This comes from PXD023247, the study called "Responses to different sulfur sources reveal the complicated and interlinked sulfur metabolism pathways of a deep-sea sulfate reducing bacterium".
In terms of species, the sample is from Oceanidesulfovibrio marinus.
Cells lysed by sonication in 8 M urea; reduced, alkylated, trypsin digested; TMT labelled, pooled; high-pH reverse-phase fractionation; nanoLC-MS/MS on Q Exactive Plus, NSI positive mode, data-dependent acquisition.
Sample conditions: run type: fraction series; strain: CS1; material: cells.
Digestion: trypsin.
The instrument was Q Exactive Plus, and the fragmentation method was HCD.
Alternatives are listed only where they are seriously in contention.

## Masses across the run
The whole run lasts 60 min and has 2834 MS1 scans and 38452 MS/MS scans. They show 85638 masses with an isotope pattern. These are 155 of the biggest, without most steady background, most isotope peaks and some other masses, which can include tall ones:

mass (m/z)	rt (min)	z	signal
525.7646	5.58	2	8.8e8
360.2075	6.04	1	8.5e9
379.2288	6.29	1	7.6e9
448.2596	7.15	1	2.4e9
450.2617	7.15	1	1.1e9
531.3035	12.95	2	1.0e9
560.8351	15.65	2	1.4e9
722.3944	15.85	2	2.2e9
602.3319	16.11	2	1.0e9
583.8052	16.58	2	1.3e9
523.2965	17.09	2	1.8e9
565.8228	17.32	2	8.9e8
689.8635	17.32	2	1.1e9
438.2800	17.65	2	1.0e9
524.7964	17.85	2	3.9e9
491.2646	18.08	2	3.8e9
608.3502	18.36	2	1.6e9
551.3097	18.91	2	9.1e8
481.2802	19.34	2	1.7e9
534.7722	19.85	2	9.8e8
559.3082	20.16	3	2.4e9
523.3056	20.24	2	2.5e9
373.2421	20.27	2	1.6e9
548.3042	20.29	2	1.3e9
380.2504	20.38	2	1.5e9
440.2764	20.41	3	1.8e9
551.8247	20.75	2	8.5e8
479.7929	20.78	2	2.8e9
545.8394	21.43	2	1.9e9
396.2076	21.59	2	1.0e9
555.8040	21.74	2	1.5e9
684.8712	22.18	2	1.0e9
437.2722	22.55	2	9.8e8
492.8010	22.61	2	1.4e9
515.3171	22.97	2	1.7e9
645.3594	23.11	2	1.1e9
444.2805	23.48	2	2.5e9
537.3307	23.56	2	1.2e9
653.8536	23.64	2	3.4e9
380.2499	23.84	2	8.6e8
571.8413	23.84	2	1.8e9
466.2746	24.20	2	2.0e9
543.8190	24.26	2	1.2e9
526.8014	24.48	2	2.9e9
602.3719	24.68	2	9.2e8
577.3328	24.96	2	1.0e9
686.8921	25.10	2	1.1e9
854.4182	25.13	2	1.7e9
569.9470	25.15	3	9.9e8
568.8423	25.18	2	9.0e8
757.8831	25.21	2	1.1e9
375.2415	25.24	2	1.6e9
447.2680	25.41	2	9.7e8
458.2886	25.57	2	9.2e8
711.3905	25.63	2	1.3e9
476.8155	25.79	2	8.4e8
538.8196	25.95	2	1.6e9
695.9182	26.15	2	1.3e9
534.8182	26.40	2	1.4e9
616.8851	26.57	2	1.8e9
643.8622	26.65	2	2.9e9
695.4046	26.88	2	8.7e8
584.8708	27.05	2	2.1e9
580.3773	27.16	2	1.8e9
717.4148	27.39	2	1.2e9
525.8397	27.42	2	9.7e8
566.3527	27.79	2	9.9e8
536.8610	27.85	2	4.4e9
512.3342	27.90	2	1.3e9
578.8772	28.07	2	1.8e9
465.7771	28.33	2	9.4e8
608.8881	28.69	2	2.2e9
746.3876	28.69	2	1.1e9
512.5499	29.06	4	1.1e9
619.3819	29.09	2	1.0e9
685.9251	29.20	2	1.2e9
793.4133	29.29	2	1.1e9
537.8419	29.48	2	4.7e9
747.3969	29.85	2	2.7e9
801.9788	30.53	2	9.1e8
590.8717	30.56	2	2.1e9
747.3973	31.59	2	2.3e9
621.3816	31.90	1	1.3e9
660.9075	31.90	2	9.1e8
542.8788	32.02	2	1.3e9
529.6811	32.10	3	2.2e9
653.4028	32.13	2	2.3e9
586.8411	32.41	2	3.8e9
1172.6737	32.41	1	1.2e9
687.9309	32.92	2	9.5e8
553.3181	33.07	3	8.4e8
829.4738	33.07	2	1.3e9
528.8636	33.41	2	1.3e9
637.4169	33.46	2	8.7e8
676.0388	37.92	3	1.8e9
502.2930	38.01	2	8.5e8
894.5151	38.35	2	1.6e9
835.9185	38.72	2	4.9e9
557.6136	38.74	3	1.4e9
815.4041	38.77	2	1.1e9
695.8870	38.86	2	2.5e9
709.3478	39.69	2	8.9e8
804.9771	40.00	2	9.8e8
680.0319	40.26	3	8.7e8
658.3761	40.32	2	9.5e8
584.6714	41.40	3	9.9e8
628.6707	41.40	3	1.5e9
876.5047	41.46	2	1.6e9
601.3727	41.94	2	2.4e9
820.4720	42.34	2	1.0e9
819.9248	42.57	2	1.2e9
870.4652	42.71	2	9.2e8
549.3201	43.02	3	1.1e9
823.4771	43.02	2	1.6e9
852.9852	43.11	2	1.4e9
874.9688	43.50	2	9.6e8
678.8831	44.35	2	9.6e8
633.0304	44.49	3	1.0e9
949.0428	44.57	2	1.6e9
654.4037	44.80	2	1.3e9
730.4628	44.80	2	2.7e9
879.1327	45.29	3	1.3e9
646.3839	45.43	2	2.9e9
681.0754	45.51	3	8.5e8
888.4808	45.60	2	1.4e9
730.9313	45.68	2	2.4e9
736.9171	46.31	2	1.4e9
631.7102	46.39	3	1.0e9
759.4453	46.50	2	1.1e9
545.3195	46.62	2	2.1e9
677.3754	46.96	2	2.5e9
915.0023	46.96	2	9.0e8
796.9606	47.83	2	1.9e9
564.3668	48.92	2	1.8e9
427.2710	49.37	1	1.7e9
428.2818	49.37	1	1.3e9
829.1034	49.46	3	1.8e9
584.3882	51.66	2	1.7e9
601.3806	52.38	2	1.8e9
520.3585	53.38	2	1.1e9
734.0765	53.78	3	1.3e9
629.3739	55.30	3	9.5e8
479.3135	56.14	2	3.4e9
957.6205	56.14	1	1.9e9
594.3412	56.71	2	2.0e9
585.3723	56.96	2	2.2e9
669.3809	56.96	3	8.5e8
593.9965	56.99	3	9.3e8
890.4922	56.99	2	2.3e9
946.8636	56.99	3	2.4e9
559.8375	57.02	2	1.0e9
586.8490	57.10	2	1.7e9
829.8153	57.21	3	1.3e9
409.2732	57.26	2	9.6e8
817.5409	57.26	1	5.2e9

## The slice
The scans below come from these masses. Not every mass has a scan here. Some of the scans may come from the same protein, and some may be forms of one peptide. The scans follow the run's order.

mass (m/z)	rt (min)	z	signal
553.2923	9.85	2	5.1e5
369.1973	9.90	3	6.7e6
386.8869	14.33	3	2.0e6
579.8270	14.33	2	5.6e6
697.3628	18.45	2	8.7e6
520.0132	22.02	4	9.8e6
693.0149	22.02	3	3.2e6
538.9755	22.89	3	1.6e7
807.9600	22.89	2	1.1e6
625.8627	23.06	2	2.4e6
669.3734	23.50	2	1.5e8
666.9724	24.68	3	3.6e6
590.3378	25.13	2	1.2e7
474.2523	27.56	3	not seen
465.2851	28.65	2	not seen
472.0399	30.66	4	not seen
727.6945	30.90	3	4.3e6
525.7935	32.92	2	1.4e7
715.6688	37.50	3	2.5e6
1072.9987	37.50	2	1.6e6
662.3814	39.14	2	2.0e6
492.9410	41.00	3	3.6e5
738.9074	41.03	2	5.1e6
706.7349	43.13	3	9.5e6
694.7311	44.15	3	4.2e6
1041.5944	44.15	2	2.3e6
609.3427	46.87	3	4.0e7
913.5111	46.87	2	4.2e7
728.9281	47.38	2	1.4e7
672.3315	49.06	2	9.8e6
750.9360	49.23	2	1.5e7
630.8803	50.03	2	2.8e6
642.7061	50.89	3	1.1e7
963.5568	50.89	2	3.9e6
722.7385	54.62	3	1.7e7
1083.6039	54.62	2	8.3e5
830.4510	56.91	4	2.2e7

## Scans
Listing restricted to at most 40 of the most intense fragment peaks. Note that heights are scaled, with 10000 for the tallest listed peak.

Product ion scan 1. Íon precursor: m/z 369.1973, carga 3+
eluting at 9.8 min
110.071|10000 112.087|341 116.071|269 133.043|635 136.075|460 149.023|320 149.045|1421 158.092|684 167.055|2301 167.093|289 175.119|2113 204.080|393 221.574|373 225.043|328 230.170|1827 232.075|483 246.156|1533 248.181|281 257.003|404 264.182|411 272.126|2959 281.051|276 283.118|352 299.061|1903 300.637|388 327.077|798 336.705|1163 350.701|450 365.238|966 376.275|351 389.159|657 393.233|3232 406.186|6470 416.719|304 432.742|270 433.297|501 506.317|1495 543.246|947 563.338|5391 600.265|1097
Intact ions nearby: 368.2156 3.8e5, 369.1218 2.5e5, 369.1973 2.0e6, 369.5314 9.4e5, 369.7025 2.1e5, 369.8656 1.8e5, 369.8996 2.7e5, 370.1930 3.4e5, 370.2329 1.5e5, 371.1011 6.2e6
Peak identities: y1 +R at 175.119 | y2 +A at 246.156 | y3 +C[+57.0215] at 406.186 | y4 +H at 543.246 | y4^2 at 272.126 | y5 +G at 600.265 | y5^2 at 300.637 | b1 +[+229.1629]-Y at 393.233 | b2 +L at 506.317 | b3 +G at 563.338 | b4^2 +H at 350.701 | y1-NH3 at 158.092 | y3-NH3 at 389.159 | a1 at 365.238 | int C[+57.0215]A-CO at 204.080 | int C[+57.0215]A at 232.075 | immonium H at 110.071 | immonium R-NH3 at 112.087 | immonium C(cam) at 133.043 | immonium Y at 136.075 | intact tag at 230.170
Putative peptide: [+229.1629]-YLGHC[+57.0215]AR - secure
Protein: Xanthine dehydrogenase family protein molybdopterin-binding subunit (E8L03_08220, A0ABX6NE80)

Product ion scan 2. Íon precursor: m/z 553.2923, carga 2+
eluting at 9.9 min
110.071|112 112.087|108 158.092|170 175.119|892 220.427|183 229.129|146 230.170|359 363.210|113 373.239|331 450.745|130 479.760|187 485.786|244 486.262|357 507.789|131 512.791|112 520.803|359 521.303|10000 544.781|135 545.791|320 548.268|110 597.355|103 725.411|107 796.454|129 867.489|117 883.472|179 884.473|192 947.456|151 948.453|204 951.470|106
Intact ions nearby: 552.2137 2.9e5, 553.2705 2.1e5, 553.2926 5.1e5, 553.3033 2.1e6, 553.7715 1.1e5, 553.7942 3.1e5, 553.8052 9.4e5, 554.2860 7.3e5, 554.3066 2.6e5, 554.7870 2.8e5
Peak identities: y1 +R at 175.119 | y1-NH3 at 158.092 | y2-NH3 at 229.129 | prec-NH3^2 at 544.781 | immonium H at 110.071 | immonium R-NH3 at 112.087 | intact tag at 230.170
Putative peptide: [+229.1629]-YLGHC[+57.0215]AR - uncertain
Protein: Xanthine dehydrogenase family protein molybdopterin-binding subunit (E8L03_08220, A0ABX6NE80), if the peptide is right

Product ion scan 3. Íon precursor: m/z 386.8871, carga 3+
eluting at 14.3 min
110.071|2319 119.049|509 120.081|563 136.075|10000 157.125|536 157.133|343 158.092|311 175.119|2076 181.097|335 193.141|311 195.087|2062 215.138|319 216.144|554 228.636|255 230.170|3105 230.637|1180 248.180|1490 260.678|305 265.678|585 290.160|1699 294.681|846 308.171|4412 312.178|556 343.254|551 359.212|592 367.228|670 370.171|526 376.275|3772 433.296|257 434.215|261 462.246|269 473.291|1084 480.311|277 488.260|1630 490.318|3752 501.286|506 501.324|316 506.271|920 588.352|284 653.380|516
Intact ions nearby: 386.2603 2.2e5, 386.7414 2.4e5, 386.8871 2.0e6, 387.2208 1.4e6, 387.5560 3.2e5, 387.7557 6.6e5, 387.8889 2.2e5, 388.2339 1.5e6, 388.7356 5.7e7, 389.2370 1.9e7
Peak identities: y1 +K[+229.1629] at 376.275 | y2 +N at 490.318 | y3 +Y at 653.380 | b2 +HG at 195.087 | b3 +L at 308.171 | b5 +PT at 506.271 | y2-NH3 at 473.291 | b3-H2O at 290.160 | b5-H2O at 488.260 | immonium H at 110.071 | immonium Y at 136.075 | intact tag at 230.170
Putative peptide: HGLPTYNK[+229.1629] - secure
Protein: Fructose-bisphosphate aldolase (E8L03_15230, A0ABX6NHT3)

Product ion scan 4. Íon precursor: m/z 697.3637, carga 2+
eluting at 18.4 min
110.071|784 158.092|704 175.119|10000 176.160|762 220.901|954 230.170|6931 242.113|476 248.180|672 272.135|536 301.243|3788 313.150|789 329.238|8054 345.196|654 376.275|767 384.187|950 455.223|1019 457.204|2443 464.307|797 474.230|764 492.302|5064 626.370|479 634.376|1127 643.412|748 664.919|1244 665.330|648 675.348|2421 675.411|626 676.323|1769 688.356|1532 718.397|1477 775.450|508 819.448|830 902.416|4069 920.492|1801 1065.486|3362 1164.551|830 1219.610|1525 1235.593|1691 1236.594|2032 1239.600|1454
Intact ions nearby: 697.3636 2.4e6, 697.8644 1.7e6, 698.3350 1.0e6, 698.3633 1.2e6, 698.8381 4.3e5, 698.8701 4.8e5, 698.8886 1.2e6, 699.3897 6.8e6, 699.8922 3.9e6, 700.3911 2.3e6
Peak identities: y1 +R at 175.119 | y4 +PSD at 474.230 | y6 +TT at 676.323 | y8 +PE at 902.416 | y9 +Y at 1065.486 | b1 +[+229.1629]-V at 329.238 | b2 +Y at 492.302 | b4 +PE at 718.397 | b5 +T at 819.448 | b6 +T at 920.492 | b9 +PSD at 1219.610 | y1-NH3 at 158.092 | y2-H2O at 272.135 | y4-NH3 at 457.204 | a1 at 301.243 | a2 at 464.307 | prec-H2O^2 at 688.356 | intact tag at 230.170
Putative peptide: [+229.1629]-VYPETTPSDR - secure
Protein: Uncharacterized protein (DQK91_20435, A0A6P1ZC89)

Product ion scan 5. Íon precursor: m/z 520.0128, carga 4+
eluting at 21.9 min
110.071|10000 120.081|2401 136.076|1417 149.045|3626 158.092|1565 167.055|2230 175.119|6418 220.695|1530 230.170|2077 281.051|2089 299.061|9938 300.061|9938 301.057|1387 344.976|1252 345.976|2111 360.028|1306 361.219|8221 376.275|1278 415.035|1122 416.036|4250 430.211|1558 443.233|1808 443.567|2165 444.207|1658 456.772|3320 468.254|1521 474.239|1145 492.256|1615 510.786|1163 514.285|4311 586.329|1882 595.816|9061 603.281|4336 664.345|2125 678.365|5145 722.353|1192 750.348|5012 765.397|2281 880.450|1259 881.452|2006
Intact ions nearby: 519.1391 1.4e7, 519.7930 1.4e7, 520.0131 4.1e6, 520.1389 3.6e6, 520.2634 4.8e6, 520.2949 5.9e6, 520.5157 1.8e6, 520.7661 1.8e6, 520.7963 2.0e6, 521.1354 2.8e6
Peak identities: y1 +R at 175.119 | y6 at 586.329 | y9^2 +AVR at 456.772 | y10^2 +D at 514.285 | y11^2 +Y at 595.816 | y12^2 +H at 664.345 | y12^3 at 443.233 | y13^3 +F at 492.256 | b2 +[+229.1629]-DE at 474.239 | b3 +E at 603.281 | b4 +F at 750.348 | b5^2 +H at 444.207 | y1-NH3 at 158.092 | a4 at 722.353 | immonium H at 110.071 | immonium F at 120.081 | immonium Y at 136.076 | intact tag at 230.170 | y12^3 13C at 443.567
Putative peptide: [+229.1629]-DEEFHYDAVRPGSVAR - secure
Protein: Xanthine dehydrogenase family protein molybdopterin-binding subunit (E8L03_08220, A0ABX6NE80)

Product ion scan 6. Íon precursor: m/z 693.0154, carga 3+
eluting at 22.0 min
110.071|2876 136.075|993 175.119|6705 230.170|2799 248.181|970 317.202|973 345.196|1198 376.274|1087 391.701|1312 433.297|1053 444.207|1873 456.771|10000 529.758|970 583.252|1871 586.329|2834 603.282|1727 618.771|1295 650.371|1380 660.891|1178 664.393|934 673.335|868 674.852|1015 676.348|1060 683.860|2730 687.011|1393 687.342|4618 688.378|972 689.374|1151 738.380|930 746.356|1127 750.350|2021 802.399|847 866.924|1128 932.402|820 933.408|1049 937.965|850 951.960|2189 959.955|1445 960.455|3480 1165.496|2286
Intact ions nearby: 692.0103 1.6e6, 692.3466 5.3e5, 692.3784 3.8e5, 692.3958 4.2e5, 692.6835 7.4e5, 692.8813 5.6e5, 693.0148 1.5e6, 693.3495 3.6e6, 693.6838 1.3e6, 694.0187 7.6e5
The same neutral mass as scan 5, in a different charge state and at about the same time. The peaks in common include scan 5's b3, b4, b5^2, y1, y6 and y9^2.
Peak identities: y1 +R at 175.119 | y6 at 586.329 | y9^2 +AVR at 456.771 | y14^2 at 802.399 | b1 +[+229.1629]-D at 345.196 | b3 +EE at 603.282 | b4 +F at 750.350 | b5^2 +H at 444.207 | b7 +YD at 1165.496 | b7^2 at 583.252 | b8^2 +A at 618.771 | b10^2 +VR at 746.356 | b15^2 at 951.960 | a1 at 317.202 | prec-H2O^3 at 687.011 | prec-NH3^3 at 687.342 | immonium H at 110.071 | immonium Y at 136.075 | intact tag at 230.170
Putative peptide: [+229.1629]-DEEFHYDAVRPGSVAR - secure
Protein: Xanthine dehydrogenase family protein molybdopterin-binding subunit (E8L03_08220, A0ABX6NE80)

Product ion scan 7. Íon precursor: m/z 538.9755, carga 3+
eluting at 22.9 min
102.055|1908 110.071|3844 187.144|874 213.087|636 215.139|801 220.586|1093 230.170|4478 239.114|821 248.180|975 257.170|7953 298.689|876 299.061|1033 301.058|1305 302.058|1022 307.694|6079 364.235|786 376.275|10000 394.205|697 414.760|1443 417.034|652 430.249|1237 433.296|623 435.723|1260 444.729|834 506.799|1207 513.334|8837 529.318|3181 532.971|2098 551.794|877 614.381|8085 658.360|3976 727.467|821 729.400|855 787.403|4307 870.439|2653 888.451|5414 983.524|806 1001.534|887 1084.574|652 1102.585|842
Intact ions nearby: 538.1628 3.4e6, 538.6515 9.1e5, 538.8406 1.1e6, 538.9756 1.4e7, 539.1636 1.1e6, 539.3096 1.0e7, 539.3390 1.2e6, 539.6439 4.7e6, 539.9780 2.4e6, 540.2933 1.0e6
Peak identities: y1 +K[+229.1629] at 376.275 | y2 +H at 513.334 | y2^2 at 257.170 | y3 +T at 614.381 | y3^2 at 307.694 | y4 +I at 727.467 | y4^2 at 364.235 | y5^2 +T at 414.760 | b2 +[+229.1629]-EA at 430.249 | b3 +V at 529.318 | b4 +E at 658.360 | b5 +E at 787.403 | b6 +T at 888.451 | b7 +I at 1001.534 | b8 +T at 1102.585 | y3-H2O^2 at 298.689 | b6-H2O at 870.439 | b7-H2O at 983.524 | b8-H2O at 1084.574 | prec-H2O^3 at 532.971 | int TI-CO at 187.144 | int TI at 215.139 | int TH at 239.114 | immonium E at 102.055 | immonium H at 110.071 | intact tag at 230.170
Putative peptide: [+229.1629]-EAVEETITHK[+229.1629] - secure
Protein: Na-K-Cl cotransporter (E8L03_18625, A0ABX6NL58)

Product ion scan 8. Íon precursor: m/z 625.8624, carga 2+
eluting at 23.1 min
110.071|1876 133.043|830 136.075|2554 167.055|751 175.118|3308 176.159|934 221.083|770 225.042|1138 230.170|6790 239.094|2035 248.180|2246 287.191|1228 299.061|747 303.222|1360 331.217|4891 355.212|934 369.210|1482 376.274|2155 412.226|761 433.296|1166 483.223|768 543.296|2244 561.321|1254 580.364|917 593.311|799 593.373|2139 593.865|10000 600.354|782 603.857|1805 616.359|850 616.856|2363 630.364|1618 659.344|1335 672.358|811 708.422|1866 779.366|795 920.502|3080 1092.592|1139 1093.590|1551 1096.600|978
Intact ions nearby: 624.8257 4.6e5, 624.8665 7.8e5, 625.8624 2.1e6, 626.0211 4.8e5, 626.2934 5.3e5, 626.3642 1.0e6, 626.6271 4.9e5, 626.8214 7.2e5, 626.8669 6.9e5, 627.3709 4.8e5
Peak identities: y1 +K[+229.1629] at 376.274 | y2 +G at 433.296 | y3 +F at 580.364 | y4 +Q at 708.422 | y5^2 +D at 412.226 | y6 +P at 920.502 | b1 +[+229.1629]-T at 331.217 | b3 +PD at 543.296 | a1 at 303.222 | prec-H2O^2 at 616.856 | intact tag at 230.170
Putative peptide: [+229.1629]-TPDQFGK[+229.1629] - secure
Protein: DUF112 domain-containing protein (E8L03_03260, A0ABX6NEI2)

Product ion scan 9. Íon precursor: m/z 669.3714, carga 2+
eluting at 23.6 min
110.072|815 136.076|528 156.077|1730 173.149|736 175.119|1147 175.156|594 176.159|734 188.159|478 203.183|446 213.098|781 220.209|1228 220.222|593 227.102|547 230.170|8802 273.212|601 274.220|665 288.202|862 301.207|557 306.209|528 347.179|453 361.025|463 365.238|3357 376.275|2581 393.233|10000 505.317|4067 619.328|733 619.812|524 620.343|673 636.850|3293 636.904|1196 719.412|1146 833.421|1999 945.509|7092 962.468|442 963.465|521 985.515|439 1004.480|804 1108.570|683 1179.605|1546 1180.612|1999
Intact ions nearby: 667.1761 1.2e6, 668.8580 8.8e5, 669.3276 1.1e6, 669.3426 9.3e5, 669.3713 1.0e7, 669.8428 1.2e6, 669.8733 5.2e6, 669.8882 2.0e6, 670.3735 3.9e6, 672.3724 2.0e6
Peak identities: y1 +K[+229.1629] at 376.275 | y2 +E at 505.317 | y3 +D at 620.343 | y4 +V at 719.412 | y6 +PE at 945.509 | b1 +[+229.1629]-Y at 393.233 | b3 +PE at 619.328 | b5 +VD at 833.421 | b6 +E at 962.468 | a1 at 365.238 | int PE at 227.102 | immonium Y at 136.076 | intact tag at 230.170 | b6 13C at 963.465
Putative peptide: [+229.1629]-YPEVDEK[+229.1629] - secure
Protein: Glycosyltransferase family 2 protein (DQK91_06505, A0A6P1ZLW8)

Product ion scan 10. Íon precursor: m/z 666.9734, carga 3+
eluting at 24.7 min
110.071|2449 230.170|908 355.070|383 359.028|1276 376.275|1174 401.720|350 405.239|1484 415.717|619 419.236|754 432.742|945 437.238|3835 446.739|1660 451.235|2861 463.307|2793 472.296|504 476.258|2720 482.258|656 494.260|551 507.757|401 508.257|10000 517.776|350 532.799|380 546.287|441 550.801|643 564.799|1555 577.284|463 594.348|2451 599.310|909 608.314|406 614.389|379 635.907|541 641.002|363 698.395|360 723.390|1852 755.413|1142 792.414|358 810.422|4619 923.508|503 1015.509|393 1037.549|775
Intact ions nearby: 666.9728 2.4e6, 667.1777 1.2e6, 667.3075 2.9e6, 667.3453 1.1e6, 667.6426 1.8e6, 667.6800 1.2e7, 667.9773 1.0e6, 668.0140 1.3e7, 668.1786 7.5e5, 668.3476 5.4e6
Peak identities: b2 +[+229.1629]-EL at 472.296 | b4 +PE at 698.395 | b5 +G at 755.413 | b6^2 +H at 446.739 | b7^2 +A at 482.258 | b8^2 +A at 517.776 | b9^2 +G at 546.287 | immonium H at 110.071 | intact tag at 230.170
Putative peptide: [+229.1629]-ELPEGHAAGVAC[+57.0215]DHC[+57.0215]F - favoured
Protein: Xanthine dehydrogenase family protein molybdopterin-binding subunit (E8L03_08220, A0ABX6NE80), if the peptide is right

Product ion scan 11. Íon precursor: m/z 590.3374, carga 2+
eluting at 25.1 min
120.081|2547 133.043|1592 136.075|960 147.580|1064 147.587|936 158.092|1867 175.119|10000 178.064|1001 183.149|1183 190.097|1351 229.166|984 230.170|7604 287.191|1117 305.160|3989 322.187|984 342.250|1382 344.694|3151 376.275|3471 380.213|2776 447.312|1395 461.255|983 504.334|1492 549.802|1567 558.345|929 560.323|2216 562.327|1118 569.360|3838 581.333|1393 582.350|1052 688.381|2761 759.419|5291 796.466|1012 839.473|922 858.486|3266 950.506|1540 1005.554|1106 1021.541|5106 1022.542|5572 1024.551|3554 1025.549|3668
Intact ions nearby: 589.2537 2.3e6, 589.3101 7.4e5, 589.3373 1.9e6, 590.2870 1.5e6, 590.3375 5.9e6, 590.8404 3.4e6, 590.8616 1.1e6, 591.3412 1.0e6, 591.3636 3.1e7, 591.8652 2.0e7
Peak identities: y1 +R at 175.119 | y2 +F at 322.187 | b1 +[+229.1629]-G at 287.191 | b3 +SS at 461.255 | b4 +V at 560.323 | b5 +Q at 688.381 | b6 +A at 759.419 | b7 +V at 858.486 | b8 +F at 1005.554 | y1-NH3 at 158.092 | y2-NH3 at 305.160 | prec-H2O^2 at 581.333 | immonium F at 120.081 | intact tag at 230.170
Putative peptide: [+229.1629]-GSSVQAVFR - secure
Protein: Uncharacterized protein (DQK91_20435, A0A6P1ZC89)

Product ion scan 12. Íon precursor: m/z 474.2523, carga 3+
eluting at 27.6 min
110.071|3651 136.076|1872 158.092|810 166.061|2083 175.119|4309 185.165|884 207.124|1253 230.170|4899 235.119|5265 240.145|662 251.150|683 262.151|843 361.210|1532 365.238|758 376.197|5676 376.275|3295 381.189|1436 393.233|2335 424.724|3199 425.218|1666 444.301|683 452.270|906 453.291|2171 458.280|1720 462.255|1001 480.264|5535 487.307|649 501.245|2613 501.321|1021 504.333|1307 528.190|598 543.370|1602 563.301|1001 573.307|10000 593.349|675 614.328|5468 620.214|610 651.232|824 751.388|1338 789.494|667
Peak identities: y1 +R at 175.119 | y3 +YY at 501.245 | y4 +L at 614.328 | y5 +H at 751.388 | y5^2 at 376.197 | y6^2 +P at 424.724 | b2 +[+229.1629]-LD at 458.280 | b3 +D at 573.307 | y1-NH3 at 158.092 | int PH-CO at 207.124 | int PH at 235.119 | int HL at 251.150 | immonium H at 110.071 | immonium Y at 136.076 | intact tag at 230.170
Putative peptide: [+229.1629]-LDDPHLYYR - secure
Protein: Aminoglycoside phosphotransferase family protein (E8L03_17850, A0ABX6NJ33)

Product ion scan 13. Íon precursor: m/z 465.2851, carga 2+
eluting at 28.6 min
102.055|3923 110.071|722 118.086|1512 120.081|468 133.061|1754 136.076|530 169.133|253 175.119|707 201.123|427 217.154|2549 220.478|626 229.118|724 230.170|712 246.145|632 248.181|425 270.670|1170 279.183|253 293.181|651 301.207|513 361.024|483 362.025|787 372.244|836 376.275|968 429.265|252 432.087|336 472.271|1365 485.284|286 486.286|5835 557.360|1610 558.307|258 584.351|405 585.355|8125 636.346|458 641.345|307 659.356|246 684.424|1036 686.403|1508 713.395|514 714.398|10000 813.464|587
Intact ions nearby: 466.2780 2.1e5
Peak identities: y1 +N at 133.061 | y2 +L at 246.145 | b1 +[+229.1629]-A at 301.207 | b2 +Q at 429.265 | b3 +G at 486.286 | b4 +V at 585.355 | b5 +V at 684.424 | y2-NH3 at 229.118 | a4 at 557.360 | intact tag at 230.170
Putative peptide: [+229.1629]-AQGVVLN - secure
Protein: Fructose-bisphosphate aldolase (E8L03_15230, A0ABX6NHT3)

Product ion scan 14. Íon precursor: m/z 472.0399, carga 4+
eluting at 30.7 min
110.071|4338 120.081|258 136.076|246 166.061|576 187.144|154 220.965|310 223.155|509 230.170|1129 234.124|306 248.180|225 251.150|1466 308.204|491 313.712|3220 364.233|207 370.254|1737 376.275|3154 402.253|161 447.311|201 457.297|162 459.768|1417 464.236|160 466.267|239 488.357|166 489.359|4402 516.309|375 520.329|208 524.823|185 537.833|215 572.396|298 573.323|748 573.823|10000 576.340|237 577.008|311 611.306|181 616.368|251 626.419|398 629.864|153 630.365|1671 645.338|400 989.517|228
Peak identities: y1 +K[+229.1629] at 376.275 | y2 +L at 489.359 | y3 +H at 626.419 | y3^2 at 313.712 | y4^2 +I at 370.254 | b3^2 +[+229.1629]-SK[+229.1629]E at 402.253 | b4^2 +D at 459.768 | b5^2 +L at 516.309 | b6^2 +D at 573.823 | b7^2 +I at 630.365 | b8^3 +H at 466.267 | int IH-CO at 223.155 | int IH at 251.150 | int IHL at 364.233 | immonium H at 110.071 | intact tag at 230.170
Putative peptide: [+229.1629]-SK[+229.1629]EDLDIHLK[+229.1629] - secure
Protein: Antibiotic biosynthesis monooxygenase (E8L03_01055, A0ABX6NAH4)

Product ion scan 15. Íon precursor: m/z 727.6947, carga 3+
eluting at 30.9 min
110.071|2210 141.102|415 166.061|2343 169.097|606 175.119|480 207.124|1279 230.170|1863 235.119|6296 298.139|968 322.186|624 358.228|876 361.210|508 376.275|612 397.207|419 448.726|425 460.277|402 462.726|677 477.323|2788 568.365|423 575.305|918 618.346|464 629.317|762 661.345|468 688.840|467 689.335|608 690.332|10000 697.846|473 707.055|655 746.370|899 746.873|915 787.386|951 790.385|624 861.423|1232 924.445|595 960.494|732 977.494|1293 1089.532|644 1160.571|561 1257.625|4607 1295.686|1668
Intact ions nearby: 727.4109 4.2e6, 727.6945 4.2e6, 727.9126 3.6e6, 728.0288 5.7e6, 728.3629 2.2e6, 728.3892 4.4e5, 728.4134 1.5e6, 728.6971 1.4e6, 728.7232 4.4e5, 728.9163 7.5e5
Peak identities: y1 +R at 175.119 | y6 at 661.345 | y7 +E at 790.385 | y8 +A at 861.423 | y9 +V at 960.494 | y10 +E at 1089.532 | y11 +A at 1160.571 | y12 +P at 1257.625 | y12^2 at 629.317 | y13^2 +H at 697.846 | y14^2 +P at 746.370 | b1 +[+229.1629]-M at 361.210 | b2 +V at 460.277 | b3 +D at 575.305 | b4 +D at 690.332 | b5 +P at 787.386 | b6 +H at 924.445 | b6^2 at 462.726 | y13-H2O^2 at 688.840 | y13-NH3^2 at 689.335 | int PA-CO at 141.102 | int PA at 169.097 | int PH-CO at 207.124 | int PH at 235.119 | int PAE at 298.139 | int PAEV at 397.207 | immonium H at 110.071 | intact tag at 230.170 | y14^2 13C at 746.873
Putative peptide: [+229.1629]-MVDDPHPAEVAEAC[+57.0215]ALAR - secure
Protein: Uncharacterized protein (DQK91_20435, A0A6P1ZC89)

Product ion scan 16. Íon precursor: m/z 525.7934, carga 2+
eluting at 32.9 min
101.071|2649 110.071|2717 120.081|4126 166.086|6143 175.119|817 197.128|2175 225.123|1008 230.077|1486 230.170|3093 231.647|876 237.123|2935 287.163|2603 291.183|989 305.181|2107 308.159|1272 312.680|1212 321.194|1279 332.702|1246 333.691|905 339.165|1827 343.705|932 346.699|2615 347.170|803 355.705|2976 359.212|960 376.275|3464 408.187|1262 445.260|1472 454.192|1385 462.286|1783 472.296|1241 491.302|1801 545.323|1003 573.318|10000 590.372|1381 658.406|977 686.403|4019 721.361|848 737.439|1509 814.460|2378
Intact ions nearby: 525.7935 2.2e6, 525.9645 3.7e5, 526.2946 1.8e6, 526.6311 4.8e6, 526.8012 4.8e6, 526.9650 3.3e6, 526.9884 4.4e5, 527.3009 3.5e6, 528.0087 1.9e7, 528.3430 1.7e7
Peak identities: y1 +F at 166.086 | y2 +A at 237.123 | b2 +[+229.1629]-TN at 445.260 | b3 +Q at 573.318 | b4 +L at 686.403 | b5 +Q at 814.460 | y3-H2O at 347.170 | a3 at 545.323 | a4 at 658.406 | immonium Q at 101.071 | immonium F at 120.081 | intact tag at 230.170
Putative peptide: [+229.1629]-TNQLQAF - secure
Protein: Aminoglycoside phosphotransferase family protein (E8L03_17850, A0ABX6NJ33)

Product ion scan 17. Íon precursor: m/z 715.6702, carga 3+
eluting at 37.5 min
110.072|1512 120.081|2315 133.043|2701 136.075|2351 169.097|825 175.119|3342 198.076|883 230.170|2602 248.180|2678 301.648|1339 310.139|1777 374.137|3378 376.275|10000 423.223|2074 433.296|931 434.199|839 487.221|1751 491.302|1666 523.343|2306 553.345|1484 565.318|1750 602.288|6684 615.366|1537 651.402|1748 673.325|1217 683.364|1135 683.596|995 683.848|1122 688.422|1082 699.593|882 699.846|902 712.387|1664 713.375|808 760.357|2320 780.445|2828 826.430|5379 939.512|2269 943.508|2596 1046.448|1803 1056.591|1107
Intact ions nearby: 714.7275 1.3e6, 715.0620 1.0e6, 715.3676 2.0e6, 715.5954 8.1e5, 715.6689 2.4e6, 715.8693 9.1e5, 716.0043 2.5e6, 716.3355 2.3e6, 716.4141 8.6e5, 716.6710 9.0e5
Peak identities: y1 +R at 175.119 | y4 +SGD at 434.199 | y6 +PA at 602.288 | y6^2 at 301.648 | y7 +A at 673.325 | y8 +S at 760.357 | y11 +GND at 1046.448 | b3 +[+229.1629]-FST at 565.318 | b4 +F at 712.387 | b5 +N at 826.430 | b6 +L at 939.512 | y5-H2O at 487.221 | immonium F at 120.081 | immonium C(cam) at 133.043 | intact tag at 230.170
Putative peptide: [+229.1629]-FSTFNLC[+57.0215]GNDSAPASGDR - secure
Protein: Tetratricopeptide repeat protein (E8L03_09125, A0ABX6NGB3)

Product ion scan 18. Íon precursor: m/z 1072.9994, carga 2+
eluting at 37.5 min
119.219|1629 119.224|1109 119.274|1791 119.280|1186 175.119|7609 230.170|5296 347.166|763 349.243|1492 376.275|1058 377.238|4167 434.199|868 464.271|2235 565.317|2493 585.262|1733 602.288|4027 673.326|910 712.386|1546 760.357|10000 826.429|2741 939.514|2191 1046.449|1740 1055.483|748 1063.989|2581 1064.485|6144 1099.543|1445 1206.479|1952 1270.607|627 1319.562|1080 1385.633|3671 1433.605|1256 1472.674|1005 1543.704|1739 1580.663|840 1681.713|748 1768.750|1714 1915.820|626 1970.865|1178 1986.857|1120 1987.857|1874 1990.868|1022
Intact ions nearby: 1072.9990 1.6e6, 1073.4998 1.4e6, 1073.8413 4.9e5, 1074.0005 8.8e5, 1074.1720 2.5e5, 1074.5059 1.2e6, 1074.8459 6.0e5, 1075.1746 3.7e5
The same neutral mass as scan 17, in a different charge state and at about the same time. The peaks in common include scan 17's b5, b6, y1, y4, y6, y7, y8 and y11.
Peak identities: y1 +R at 175.119 | y3 +GD at 347.166 | y4 +S at 434.199 | y6 +PA at 602.288 | y7 +A at 673.326 | y8 +S at 760.357 | y11 +GND at 1046.449 | y12 +C[+57.0215] at 1206.479 | y13 +L at 1319.562 | y14 +N at 1433.605 | y15 +F at 1580.663 | y16 +T at 1681.713 | y17 +S at 1768.750 | b1 +[+229.1629]-F at 377.238 | b2 +S at 464.271 | b3 +T at 565.317 | b4 +F at 712.386 | b5 +N at 826.429 | b6 +L at 939.514 | b7 +C[+57.0215] at 1099.543 | b9 +GN at 1270.607 | b10 +D at 1385.633 | b11 +S at 1472.674 | b12 +A at 1543.704 | b17 at 1970.865 | y6-NH3 at 585.262 | a1 at 349.243 | prec-H2O^2 at 1063.989 | prec-NH3^2 at 1064.485 | intact tag at 230.170
Putative peptide: [+229.1629]-FSTFNLC[+57.0215]GNDSAPASGDR - secure
Protein: Tetratricopeptide repeat protein (E8L03_09125, A0ABX6NGB3)

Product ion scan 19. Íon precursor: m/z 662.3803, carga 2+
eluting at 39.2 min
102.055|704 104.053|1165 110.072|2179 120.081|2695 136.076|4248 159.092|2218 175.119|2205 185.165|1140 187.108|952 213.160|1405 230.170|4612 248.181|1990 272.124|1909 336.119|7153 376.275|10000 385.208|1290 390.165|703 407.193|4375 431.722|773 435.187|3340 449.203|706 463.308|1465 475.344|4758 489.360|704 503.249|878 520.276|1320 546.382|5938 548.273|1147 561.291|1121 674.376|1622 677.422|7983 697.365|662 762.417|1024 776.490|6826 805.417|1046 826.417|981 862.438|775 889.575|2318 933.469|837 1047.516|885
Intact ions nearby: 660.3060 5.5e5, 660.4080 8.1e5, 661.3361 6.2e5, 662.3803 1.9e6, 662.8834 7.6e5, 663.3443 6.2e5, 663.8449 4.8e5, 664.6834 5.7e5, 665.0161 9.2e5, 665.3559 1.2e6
Peak identities: y1 +K[+229.1629] at 376.275 | y2 +V at 475.344 | y3 +A at 546.382 | y4 +M at 677.422 | y5 +V at 776.490 | y6 +I at 889.575 | b3 +YGD at 336.119 | b4 +V at 435.187 | b5 +I at 548.273 | a4 at 407.193 | a5 at 520.276 | int VI-CO at 185.165 | int VI at 213.160 | int GDV at 272.124 | int GDVI at 385.208 | immonium M at 104.053 | immonium Y at 136.076 | intact tag at 230.170
Putative peptide: YGDVIVMAVK[+229.1629] - secure
Protein: Glycosyltransferase family 2 protein (DQK91_06505, A0A6P1ZLW8)

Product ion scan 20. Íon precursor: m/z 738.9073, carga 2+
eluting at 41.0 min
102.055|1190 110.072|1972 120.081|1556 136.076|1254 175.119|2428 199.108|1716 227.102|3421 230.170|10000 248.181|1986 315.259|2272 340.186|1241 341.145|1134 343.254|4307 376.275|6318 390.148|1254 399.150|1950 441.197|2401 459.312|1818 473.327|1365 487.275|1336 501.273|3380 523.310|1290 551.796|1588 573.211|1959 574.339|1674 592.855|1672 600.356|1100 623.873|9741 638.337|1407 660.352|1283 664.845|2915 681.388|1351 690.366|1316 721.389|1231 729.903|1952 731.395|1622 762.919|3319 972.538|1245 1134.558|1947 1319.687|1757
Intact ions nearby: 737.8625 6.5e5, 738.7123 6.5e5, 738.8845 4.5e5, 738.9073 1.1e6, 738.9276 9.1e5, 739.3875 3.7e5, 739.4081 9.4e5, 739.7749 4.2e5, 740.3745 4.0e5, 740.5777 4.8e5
Peak identities: y1 +R at 175.119 | y11 at 1134.558 | b1 +[+229.1629]-I at 343.254 | b3 +QE at 600.356 | b4 +M at 731.395 | b7 +LGA at 972.538 | a1 at 315.259 | prec-H2O^2 at 729.903 | immonium E at 102.055 | intact tag at 230.170
Putative peptide: [+229.1629]-IQEMLGAVGSSR - probable
Protein: Fructose-bisphosphate aldolase (E8L03_15230, A0ABX6NHT3)

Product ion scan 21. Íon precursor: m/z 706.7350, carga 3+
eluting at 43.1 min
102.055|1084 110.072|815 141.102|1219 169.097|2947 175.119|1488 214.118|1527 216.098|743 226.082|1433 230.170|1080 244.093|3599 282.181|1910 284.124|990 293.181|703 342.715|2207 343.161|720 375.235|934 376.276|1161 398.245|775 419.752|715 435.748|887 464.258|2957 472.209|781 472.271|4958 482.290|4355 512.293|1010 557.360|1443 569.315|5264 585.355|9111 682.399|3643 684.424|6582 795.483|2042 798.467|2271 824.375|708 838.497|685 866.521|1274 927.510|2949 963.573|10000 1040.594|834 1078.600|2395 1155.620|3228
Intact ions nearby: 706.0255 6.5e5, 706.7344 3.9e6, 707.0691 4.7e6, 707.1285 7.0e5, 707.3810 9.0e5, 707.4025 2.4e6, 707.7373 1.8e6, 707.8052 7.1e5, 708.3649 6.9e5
Peak identities: y1 +R at 175.119 | y3 +SI at 375.235 | y4 +H at 512.293 | y5 +G at 569.315 | y6 +I at 682.399 | y7 +L at 795.483 | y7^2 at 398.245 | y8 +A at 866.521 | y9 +P at 963.573 | y9^2 at 482.290 | y10 +D at 1078.600 | b3 +[+229.1629]-GGQ at 472.271 | b4 +I at 585.355 | b5 +V at 684.424 | b6 +N at 798.467 | b7 +E at 927.510 | b8 +L at 1040.594 | b9 +D at 1155.620 | a4 at 557.360 | int PA-CO at 141.102 | int PA at 169.097 | int VN at 214.118 | int NE-CO at 216.098 | int NE-H2O at 226.082 | int NE at 244.093 | int PAL at 282.181 | int DPA at 284.124 | int VNE at 343.161 | immonium E at 102.055 | immonium H at 110.072 | intact tag at 230.170
Putative peptide: [+229.1629]-GGQIVNELDPALIGHSIR - secure
Protein: Fructose-bisphosphate aldolase (E8L03_15230, A0ABX6NHT3)

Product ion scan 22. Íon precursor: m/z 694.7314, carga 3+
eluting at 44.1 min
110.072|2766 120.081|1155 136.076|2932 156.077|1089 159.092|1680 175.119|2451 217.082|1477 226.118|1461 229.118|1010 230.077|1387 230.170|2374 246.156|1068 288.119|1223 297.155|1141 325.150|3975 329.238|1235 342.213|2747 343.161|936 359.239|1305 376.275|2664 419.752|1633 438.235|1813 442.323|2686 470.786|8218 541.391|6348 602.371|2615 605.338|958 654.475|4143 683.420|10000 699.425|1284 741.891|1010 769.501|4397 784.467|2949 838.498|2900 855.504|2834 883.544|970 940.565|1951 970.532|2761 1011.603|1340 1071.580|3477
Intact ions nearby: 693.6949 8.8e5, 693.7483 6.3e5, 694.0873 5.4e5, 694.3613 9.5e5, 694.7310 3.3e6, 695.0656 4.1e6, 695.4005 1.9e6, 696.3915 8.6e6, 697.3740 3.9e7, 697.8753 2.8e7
Peak identities: y1 +R at 175.119 | y2 +A at 246.156 | y3 +L at 359.239 | y6 +PQV at 683.420 | y6^2 at 342.213 | y7 +T at 784.467 | y8 +A at 855.504 | y9 +D at 970.532 | y10 +T at 1071.580 | b1 +[+229.1629]-V at 329.238 | b2 +I at 442.323 | b3 +V at 541.391 | b4 +L at 654.475 | b5 +D at 769.501 | b6 +N at 883.544 | b7 +G at 940.565 | b8 +A at 1011.603 | int TD at 217.082 | int PQ at 226.118 | int LD at 229.118 | int DN at 230.077 | int ATD at 288.119 | int LDN at 343.161 | intact tag at 230.170
Putative peptide: [+229.1629]-VIVLDNGATDATPQVLAR - secure
Protein: Glycosyltransferase family 2 protein (E8L03_01165, A0ABX6NBR4)

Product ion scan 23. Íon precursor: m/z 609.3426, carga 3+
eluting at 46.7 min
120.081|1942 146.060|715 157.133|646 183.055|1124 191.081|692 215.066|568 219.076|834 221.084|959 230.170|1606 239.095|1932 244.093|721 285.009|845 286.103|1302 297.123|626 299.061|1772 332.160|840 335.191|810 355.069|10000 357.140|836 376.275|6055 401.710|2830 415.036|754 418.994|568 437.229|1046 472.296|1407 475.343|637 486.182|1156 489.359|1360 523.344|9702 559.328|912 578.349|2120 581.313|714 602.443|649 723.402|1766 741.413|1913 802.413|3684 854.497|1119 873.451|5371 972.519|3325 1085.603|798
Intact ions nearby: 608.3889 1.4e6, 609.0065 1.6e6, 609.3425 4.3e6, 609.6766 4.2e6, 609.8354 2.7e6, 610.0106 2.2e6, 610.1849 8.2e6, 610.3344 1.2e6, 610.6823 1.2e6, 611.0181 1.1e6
Peak identities: y1 +K[+229.1629] at 376.275 | y2 +V at 475.343 | immonium F at 120.081 | intact tag at 230.170
Putative peptide: [+229.1629]-LAPGFSADFSEVK[+229.1629] - uncertain
Protein: ATP-binding protein (E8L03_12860, A0ABX6NI81), if the peptide is right

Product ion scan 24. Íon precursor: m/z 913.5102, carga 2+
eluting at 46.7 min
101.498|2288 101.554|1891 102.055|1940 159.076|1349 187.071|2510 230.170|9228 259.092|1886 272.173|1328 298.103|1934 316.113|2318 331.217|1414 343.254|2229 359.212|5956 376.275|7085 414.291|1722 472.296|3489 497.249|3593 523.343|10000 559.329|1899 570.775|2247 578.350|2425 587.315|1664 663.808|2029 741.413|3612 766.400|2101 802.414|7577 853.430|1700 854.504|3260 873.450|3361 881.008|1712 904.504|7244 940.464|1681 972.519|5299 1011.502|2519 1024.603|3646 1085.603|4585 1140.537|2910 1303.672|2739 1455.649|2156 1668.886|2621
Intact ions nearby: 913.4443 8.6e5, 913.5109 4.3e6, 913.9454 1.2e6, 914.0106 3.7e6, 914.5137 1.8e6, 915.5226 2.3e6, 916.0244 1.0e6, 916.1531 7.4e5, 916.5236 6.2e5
Peak identities: y1 +K[+229.1629] at 376.275 | b1 +[+229.1629]-L at 343.254 | b2 +A at 414.291 | prec-H2O^2 at 904.504 | immonium E at 102.055 | intact tag at 230.170
Putative peptide: [+229.1629]-LAPGFSADFSEVK[+229.1629] - probable
Protein: ATP-binding protein (E8L03_12860, A0ABX6NI81)

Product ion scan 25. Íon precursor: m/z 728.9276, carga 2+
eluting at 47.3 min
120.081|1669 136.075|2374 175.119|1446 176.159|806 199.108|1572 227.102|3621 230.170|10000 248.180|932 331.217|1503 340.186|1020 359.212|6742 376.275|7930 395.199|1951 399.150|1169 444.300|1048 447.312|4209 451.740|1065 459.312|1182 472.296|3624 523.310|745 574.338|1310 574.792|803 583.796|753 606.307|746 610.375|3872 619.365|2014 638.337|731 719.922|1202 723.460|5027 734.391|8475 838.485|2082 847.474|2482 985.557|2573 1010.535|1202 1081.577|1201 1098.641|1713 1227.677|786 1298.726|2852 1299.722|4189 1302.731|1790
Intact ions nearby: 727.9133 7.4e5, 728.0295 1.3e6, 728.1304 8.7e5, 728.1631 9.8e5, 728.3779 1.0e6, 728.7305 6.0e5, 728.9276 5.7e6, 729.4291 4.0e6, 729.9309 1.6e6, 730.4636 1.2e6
Peak identities: y1 +K[+229.1629] at 376.275 | y2 +A at 447.312 | y3 +Y at 610.375 | y4 +I at 723.460 | y5 +D at 838.485 | y6 +F at 985.557 | y7 +L at 1098.641 | b1 +[+229.1629]-E at 359.212 | b2 +L at 472.296 | b3 +F at 619.365 | b4 +D at 734.391 | b5 +I at 847.474 | b6 +Y at 1010.535 | b7 +A at 1081.577 | a1 at 331.217 | a2 at 444.300 | prec-H2O^2 at 719.922 | immonium F at 120.081 | immonium Y at 136.075 | intact tag at 230.170
Putative peptide: [+229.1629]-ELFDIYAK[+229.1629] - secure
Protein: SDR family oxidoreductase (E8L03_13655, A0ABX6NGZ9)

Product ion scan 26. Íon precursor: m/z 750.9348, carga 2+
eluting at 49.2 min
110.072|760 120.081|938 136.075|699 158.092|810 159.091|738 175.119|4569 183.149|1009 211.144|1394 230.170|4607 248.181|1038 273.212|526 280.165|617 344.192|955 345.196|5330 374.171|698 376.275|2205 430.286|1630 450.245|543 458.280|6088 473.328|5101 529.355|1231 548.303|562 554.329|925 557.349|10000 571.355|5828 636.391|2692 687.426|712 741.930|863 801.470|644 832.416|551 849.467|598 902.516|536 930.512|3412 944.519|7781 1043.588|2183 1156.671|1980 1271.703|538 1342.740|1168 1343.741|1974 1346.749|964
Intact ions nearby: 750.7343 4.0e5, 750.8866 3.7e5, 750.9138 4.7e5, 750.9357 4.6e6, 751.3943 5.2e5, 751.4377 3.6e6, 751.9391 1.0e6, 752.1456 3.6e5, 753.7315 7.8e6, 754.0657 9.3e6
Peak identities: y1 +R at 175.119 | y5 at 571.355 | y8 +PFE at 944.519 | y9 +V at 1043.588 | y10 +I at 1156.671 | b1 +[+229.1629]-D at 345.196 | b2 +I at 458.280 | b3 +V at 557.349 | b5 +PF at 801.470 | b6 +E at 930.512 | y1-NH3 at 158.092 | y3-NH3 at 344.192 | y5-NH3 at 554.329 | b4-H2O at 636.391 | a2 at 430.286 | a3 at 529.355 | a6 at 902.516 | prec-H2O^2 at 741.930 | int PL-CO at 183.149 | int PL at 211.144 | int PFE at 374.171 | immonium F at 120.081 | intact tag at 230.170
Putative peptide: [+229.1629]-DIVPFEPLSVR - secure
Protein: SDR family oxidoreductase (E8L03_13655, A0ABX6NGZ9)

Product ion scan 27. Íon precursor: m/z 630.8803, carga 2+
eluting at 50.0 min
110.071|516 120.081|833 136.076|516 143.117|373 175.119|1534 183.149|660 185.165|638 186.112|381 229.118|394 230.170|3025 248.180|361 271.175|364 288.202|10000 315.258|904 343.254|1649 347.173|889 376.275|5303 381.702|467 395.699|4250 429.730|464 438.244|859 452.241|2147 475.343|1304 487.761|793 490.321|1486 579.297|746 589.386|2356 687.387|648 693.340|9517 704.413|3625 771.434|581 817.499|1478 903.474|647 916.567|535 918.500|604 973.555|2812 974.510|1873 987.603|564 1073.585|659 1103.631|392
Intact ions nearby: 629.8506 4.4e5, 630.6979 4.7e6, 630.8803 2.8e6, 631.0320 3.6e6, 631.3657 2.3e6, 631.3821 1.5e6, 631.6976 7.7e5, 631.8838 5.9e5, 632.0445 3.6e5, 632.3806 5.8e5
Peak identities: y1 +R at 175.119 | y2 +I at 288.202 | y7 at 771.434 | y8 +F at 918.500 | b1 +[+229.1629]-I at 343.254 | b2 +F at 490.321 | b7 at 973.555 | y2-NH3 at 271.175 | a1 at 315.258 | immonium F at 120.081 | intact tag at 230.170
Putative peptide: [+229.1629]-IFPSLADIR - secure
Protein: DUF112 domain-containing protein (E8L03_03260, A0ABX6NEI2)
Likely co-fragmented peptide: [+229.1629]-YGENPLAVIDNVK[+229.1629]/3 at m/z 630.70, with y1 at 376.275 | y2 at 475.343 | b3 at 579.297 | y3 at 589.386 | b4 at 693.340 | y4 at 704.413 | y5 at 817.499 | b6 at 903.474 | y6 at 916.567 | b7 at 974.510 | y7 at 987.603 | b8 at 1073.585

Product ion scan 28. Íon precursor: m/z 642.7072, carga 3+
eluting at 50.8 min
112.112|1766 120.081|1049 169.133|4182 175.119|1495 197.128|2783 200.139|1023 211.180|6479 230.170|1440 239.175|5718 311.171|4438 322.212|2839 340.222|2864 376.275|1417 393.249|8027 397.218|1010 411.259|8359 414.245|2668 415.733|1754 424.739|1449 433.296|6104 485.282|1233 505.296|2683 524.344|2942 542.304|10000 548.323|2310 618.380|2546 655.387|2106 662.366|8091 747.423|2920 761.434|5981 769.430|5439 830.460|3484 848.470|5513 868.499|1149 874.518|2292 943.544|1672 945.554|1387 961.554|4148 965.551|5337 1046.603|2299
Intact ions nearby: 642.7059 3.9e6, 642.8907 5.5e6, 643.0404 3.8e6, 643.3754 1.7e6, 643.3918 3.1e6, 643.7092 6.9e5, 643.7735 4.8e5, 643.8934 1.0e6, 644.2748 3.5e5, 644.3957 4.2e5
Peak identities: y1 +R at 175.119 | y4 +PAA at 414.245 | y5 +A at 485.282 | y6 +G at 542.304 | y7 +I at 655.387 | y8 +N at 769.430 | y9 +V at 868.499 | y10 +P at 965.551 | b2 +[+229.1629]-FQ at 505.296 | b3 +I at 618.380 | b4 +E at 747.423 | b5 +T at 848.470 | b6 +L at 961.554 | y4-NH3 at 397.218 | b5-H2O at 830.460 | b6-H2O at 943.544 | int PVN at 311.171 | int TLPV at 411.259 | immonium F at 120.081 | intact tag at 230.170
Putative peptide: [+229.1629]-FQIETLPVNIGAPAAR - secure
Protein: Glycosyltransferase family 2 protein (E8L03_01165, A0ABX6NBR4)

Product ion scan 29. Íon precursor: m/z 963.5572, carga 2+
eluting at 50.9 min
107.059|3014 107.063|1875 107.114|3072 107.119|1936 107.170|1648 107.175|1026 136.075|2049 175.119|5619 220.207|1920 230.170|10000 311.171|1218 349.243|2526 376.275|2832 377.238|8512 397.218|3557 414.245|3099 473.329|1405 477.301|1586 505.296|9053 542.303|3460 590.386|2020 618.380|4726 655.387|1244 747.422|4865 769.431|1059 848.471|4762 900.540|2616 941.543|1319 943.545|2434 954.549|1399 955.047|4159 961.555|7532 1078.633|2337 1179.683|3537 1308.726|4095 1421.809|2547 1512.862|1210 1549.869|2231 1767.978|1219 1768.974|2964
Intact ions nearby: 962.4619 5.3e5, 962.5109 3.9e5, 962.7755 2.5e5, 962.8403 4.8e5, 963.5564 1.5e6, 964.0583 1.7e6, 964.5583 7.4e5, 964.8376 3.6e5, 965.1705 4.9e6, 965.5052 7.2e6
The same neutral mass as scan 28, in a different charge state and at about the same time. Shared peaks include scan 28's b4, b5, b6, y1, y4, y6, y7 and y8.
Peak identities: y1 +R at 175.119 | y4 +PAA at 414.245 | y6 +GA at 542.303 | y7 +I at 655.387 | y8 +N at 769.431 | y11 +LPV at 1078.633 | y12 +T at 1179.683 | y13 +E at 1308.726 | y14 +I at 1421.809 | y15 +Q at 1549.869 | b1 +[+229.1629]-F at 377.238 | b2 +Q at 505.296 | b3 +I at 618.380 | b4 +E at 747.422 | b5 +T at 848.471 | b6 +L at 961.555 | b12 at 1512.862 | y4-NH3 at 397.218 | b6-H2O at 943.545 | a1 at 349.243 | a2 at 477.301 | a3 at 590.386 | prec-H2O^2 at 954.549 | prec-NH3^2 at 955.047 | int PVN at 311.171 | intact tag at 230.170
Putative peptide: [+229.1629]-FQIETLPVNIGAPAAR - secure
Protein: Glycosyltransferase family 2 protein (E8L03_01165, A0ABX6NBR4)

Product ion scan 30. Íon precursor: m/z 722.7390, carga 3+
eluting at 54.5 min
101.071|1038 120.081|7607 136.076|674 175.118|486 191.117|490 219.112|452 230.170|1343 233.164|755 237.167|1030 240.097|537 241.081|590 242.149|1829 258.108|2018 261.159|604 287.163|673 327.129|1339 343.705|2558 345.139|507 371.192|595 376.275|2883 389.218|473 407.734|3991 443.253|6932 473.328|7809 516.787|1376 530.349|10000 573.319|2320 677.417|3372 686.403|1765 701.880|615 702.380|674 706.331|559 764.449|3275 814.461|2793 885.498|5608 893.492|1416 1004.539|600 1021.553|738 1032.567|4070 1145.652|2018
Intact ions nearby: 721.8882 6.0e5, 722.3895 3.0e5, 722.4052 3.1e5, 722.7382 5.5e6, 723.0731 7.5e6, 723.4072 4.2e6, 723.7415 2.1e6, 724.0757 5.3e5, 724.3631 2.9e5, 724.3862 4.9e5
Compared with scan 16, the neutral mass is about 1115.62 Da heavier. The peaks in common include scan 16's b3, b4 and b5.
Peak identities: y1 +K[+229.1629] at 376.275 | y2 +P at 473.328 | y2^2 at 237.167 | y3 +G at 530.349 | y4 +F at 677.417 | y5 +S at 764.449 | y6 +E at 893.492 | y7 +Q at 1021.553 | b3 +[+229.1629]-TNQ at 573.319 | b4 +L at 686.403 | b5 +Q at 814.461 | b6 +A at 885.498 | b7 +F at 1032.567 | b8 +L at 1145.652 | int AF-CO at 191.117 | int AF at 219.112 | int FL-CO at 233.164 | int QE-H2O at 240.097 | int QL at 242.149 | int QE at 258.108 | int FL at 261.159 | int QES-H2O at 327.129 | int QES at 345.139 | int LQE at 371.192 | int FLQ at 389.218 | immonium Q at 101.071 | immonium F at 120.081 | intact tag at 230.170
Putative peptide: [+229.1629]-TNQLQAFLQESFGPK[+229.1629] - secure
Protein: Aminoglycoside phosphotransferase family protein (E8L03_17850, A0ABX6NJ33)

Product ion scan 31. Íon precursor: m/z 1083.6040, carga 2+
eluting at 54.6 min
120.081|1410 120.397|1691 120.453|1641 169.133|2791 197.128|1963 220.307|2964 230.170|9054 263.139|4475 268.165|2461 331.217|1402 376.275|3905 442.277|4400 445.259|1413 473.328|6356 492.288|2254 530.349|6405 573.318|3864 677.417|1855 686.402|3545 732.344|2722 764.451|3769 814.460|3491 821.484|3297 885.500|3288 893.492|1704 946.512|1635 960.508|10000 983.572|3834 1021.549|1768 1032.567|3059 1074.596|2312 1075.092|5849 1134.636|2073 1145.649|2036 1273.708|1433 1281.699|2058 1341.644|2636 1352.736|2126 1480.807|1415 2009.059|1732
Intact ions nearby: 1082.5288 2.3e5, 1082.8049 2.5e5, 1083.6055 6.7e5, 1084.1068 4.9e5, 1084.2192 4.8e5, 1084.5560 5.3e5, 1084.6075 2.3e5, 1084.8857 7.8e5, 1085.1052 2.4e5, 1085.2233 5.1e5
Same neutral mass as scan 30, at another charge and at about the same time. Shared peaks include scan 30's b8, y1, y2, y3, y4, y5, y6 and y7.
Peak identities: y1 +K[+229.1629] at 376.275 | y2 +P at 473.328 | y3 +G at 530.349 | y4 +F at 677.417 | y5 +S at 764.451 | y6 +E at 893.492 | y7 +Q at 1021.549 | y8 +L at 1134.636 | y9 +F at 1281.699 | y10 +A at 1352.736 | y11 +Q at 1480.807 | b1 +[+229.1629]-T at 331.217 | b2 +N at 445.259 | b3 +Q at 573.318 | b4 +L at 686.402 | b5 +Q at 814.460 | b6 +A at 885.500 | b7 +F at 1032.567 | b8 +L at 1145.649 | b9 +Q at 1273.708 | prec-H2O^2 at 1074.596 | prec-NH3^2 at 1075.092 | immonium F at 120.081 | intact tag at 230.170
Putative peptide: [+229.1629]-TNQLQAFLQESFGPK[+229.1629] - secure
Protein: Aminoglycoside phosphotransferase family protein (E8L03_17850, A0ABX6NJ33)

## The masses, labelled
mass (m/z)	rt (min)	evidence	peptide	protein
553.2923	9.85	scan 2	[+229.1629]-YLGHC[+57.0215]AR (uncertain)	Xanthine dehydrogenase family protein molybdopterin-binding subunit (A0ABX6NE80), if the peptide is right
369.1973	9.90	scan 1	[+229.1629]-YLGHC[+57.0215]AR	Xanthine dehydrogenase family protein molybdopterin-binding subunit (A0ABX6NE80)
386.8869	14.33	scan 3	HGLPTYNK[+229.1629]	Fructose-bisphosphate aldolase (A0ABX6NHT3)
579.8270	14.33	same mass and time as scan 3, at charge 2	HGLPTYNK[+229.1629]	Fructose-bisphosphate aldolase (A0ABX6NHT3)
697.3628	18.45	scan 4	[+229.1629]-VYPETTPSDR	Uncharacterized protein (A0A6P1ZC89)
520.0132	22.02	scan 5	[+229.1629]-DEEFHYDAVRPGSVAR	Xanthine dehydrogenase family protein molybdopterin-binding subunit (A0ABX6NE80)
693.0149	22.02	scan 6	[+229.1629]-DEEFHYDAVRPGSVAR	Xanthine dehydrogenase family protein molybdopterin-binding subunit (A0ABX6NE80)
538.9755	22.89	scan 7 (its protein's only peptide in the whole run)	[+229.1629]-EAVEETITHK[+229.1629]	Na-K-Cl cotransporter (A0ABX6NL58) (rests on one peptide)
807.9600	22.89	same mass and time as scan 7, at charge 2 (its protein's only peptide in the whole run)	[+229.1629]-EAVEETITHK[+229.1629]	Na-K-Cl cotransporter (A0ABX6NL58) (rests on one peptide)
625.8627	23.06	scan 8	[+229.1629]-TPDQFGK[+229.1629]	DUF112 domain-containing protein (A0ABX6NEI2)
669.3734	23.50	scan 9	[+229.1629]-YPEVDEK[+229.1629]	Glycosyltransferase family 2 protein (A0A6P1ZLW8)
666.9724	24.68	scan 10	[+229.1629]-ELPEGHAAGVAC[+57.0215]DHC[+57.0215]F (uncertain)	Xanthine dehydrogenase family protein molybdopterin-binding subunit (A0ABX6NE80), if the peptide is right
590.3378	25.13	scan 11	[+229.1629]-GSSVQAVFR	Uncharacterized protein (A0A6P1ZC89)
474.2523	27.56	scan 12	[+229.1629]-LDDPHLYYR	Aminoglycoside phosphotransferase family protein (A0ABX6NJ33)
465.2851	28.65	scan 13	[+229.1629]-AQGVVLN	Fructose-bisphosphate aldolase (A0ABX6NHT3)
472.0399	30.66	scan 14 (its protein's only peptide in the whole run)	[+229.1629]-SK[+229.1629]EDLDIHLK[+229.1629]	Antibiotic biosynthesis monooxygenase (A0ABX6NAH4) (rests on one peptide)
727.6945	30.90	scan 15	[+229.1629]-MVDDPHPAEVAEAC[+57.0215]ALAR	Uncharacterized protein (A0A6P1ZC89)
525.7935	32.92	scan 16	[+229.1629]-TNQLQAF	Aminoglycoside phosphotransferase family protein (A0ABX6NJ33)
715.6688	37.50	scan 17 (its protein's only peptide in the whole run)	[+229.1629]-FSTFNLC[+57.0215]GNDSAPASGDR	Tetratricopeptide repeat protein (A0ABX6NGB3) (rests on one peptide)
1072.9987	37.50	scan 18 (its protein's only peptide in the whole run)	[+229.1629]-FSTFNLC[+57.0215]GNDSAPASGDR	Tetratricopeptide repeat protein (A0ABX6NGB3) (rests on one peptide)
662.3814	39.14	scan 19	YGDVIVMAVK[+229.1629]	Glycosyltransferase family 2 protein (A0A6P1ZLW8)
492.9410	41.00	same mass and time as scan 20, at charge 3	[+229.1629]-IQEMLGAVGSSR	Fructose-bisphosphate aldolase (A0ABX6NHT3)
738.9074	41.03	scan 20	[+229.1629]-IQEMLGAVGSSR	Fructose-bisphosphate aldolase (A0ABX6NHT3)
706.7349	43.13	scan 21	[+229.1629]-GGQIVNELDPALIGHSIR	Fructose-bisphosphate aldolase (A0ABX6NHT3)
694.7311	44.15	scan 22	[+229.1629]-VIVLDNGATDATPQVLAR	Glycosyltransferase family 2 protein (A0ABX6NBR4)
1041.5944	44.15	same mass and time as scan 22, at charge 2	[+229.1629]-VIVLDNGATDATPQVLAR	Glycosyltransferase family 2 protein (A0ABX6NBR4)
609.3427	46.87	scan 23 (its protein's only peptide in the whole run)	[+229.1629]-LAPGFSADFSEVK[+229.1629] (uncertain)	ATP-binding protein (A0ABX6NI81), if the peptide is right (rests on one peptide)
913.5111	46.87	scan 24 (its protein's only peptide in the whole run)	[+229.1629]-LAPGFSADFSEVK[+229.1629]	ATP-binding protein (A0ABX6NI81) (rests on one peptide)
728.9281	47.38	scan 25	[+229.1629]-ELFDIYAK[+229.1629]	SDR family oxidoreductase (A0ABX6NGZ9)
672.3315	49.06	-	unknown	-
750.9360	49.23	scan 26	[+229.1629]-DIVPFEPLSVR	SDR family oxidoreductase (A0ABX6NGZ9)
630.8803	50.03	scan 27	[+229.1629]-IFPSLADIR	DUF112 domain-containing protein (A0ABX6NEI2)
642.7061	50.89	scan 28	[+229.1629]-FQIETLPVNIGAPAAR	Glycosyltransferase family 2 protein (A0ABX6NBR4)
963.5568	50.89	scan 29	[+229.1629]-FQIETLPVNIGAPAAR	Glycosyltransferase family 2 protein (A0ABX6NBR4)
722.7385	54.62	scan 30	[+229.1629]-TNQLQAFLQESFGPK[+229.1629]	Aminoglycoside phosphotransferase family protein (A0ABX6NJ33)
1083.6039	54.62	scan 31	[+229.1629]-TNQLQAFLQESFGPK[+229.1629]	Aminoglycoside phosphotransferase family protein (A0ABX6NJ33)
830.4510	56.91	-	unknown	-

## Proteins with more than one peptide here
- Scans 1, 5 and 6: 2 peptides of Xanthine dehydrogenase family protein molybdopterin-binding subunit (E8L03_08220, A0ABX6NE80). These scans cover residues 181-187 and 411-426 of its 701 residues. Scans 2 and 10 may belong here too.
- Scans 3, 13, 20 and 21: 4 peptides of Fructose-bisphosphate aldolase (E8L03_15230, A0ABX6NHT3). These scans cover residues 39-57, 84-91 and 148-165 of its 253 residues.
- Scans 4, 11 and 15: 3 peptides of Uncharacterized protein (DQK91_20435, A0A6P1ZC89). These scans cover residues 71-79, 138-147 and 158-175 of its 437 residues.
- Scans 8 and 27: 2 peptides of DUF112 domain-containing protein (E8L03_03260, A0ABX6NEI2). These scans cover residues 244-252 and 293-299 of its 510 residues.
- Scans 9 and 19: 2 peptides of Glycosyltransferase family 2 protein (DQK91_06505, A0A6P1ZLW8). These scans cover residues 230-236 and 259-268 of its 306 residues.
- Scans 12, 16, 30 and 31: 3 peptides of Aminoglycoside phosphotransferase family protein (E8L03_17850, A0ABX6NJ33). These scans cover residues 6-20 and 165-173 of its 371 residues.
- Scans 22, 28 and 29: 2 peptides of Glycosyltransferase family 2 protein (E8L03_01165, A0ABX6NBR4). These scans cover residues 289-306 and 316-331 of its 555 residues.
- Scans 25 and 26: 2 peptides of SDR family oxidoreductase (E8L03_13655, A0ABX6NGZ9). These scans cover residues 237-244 and 299-309 of its 523 residues.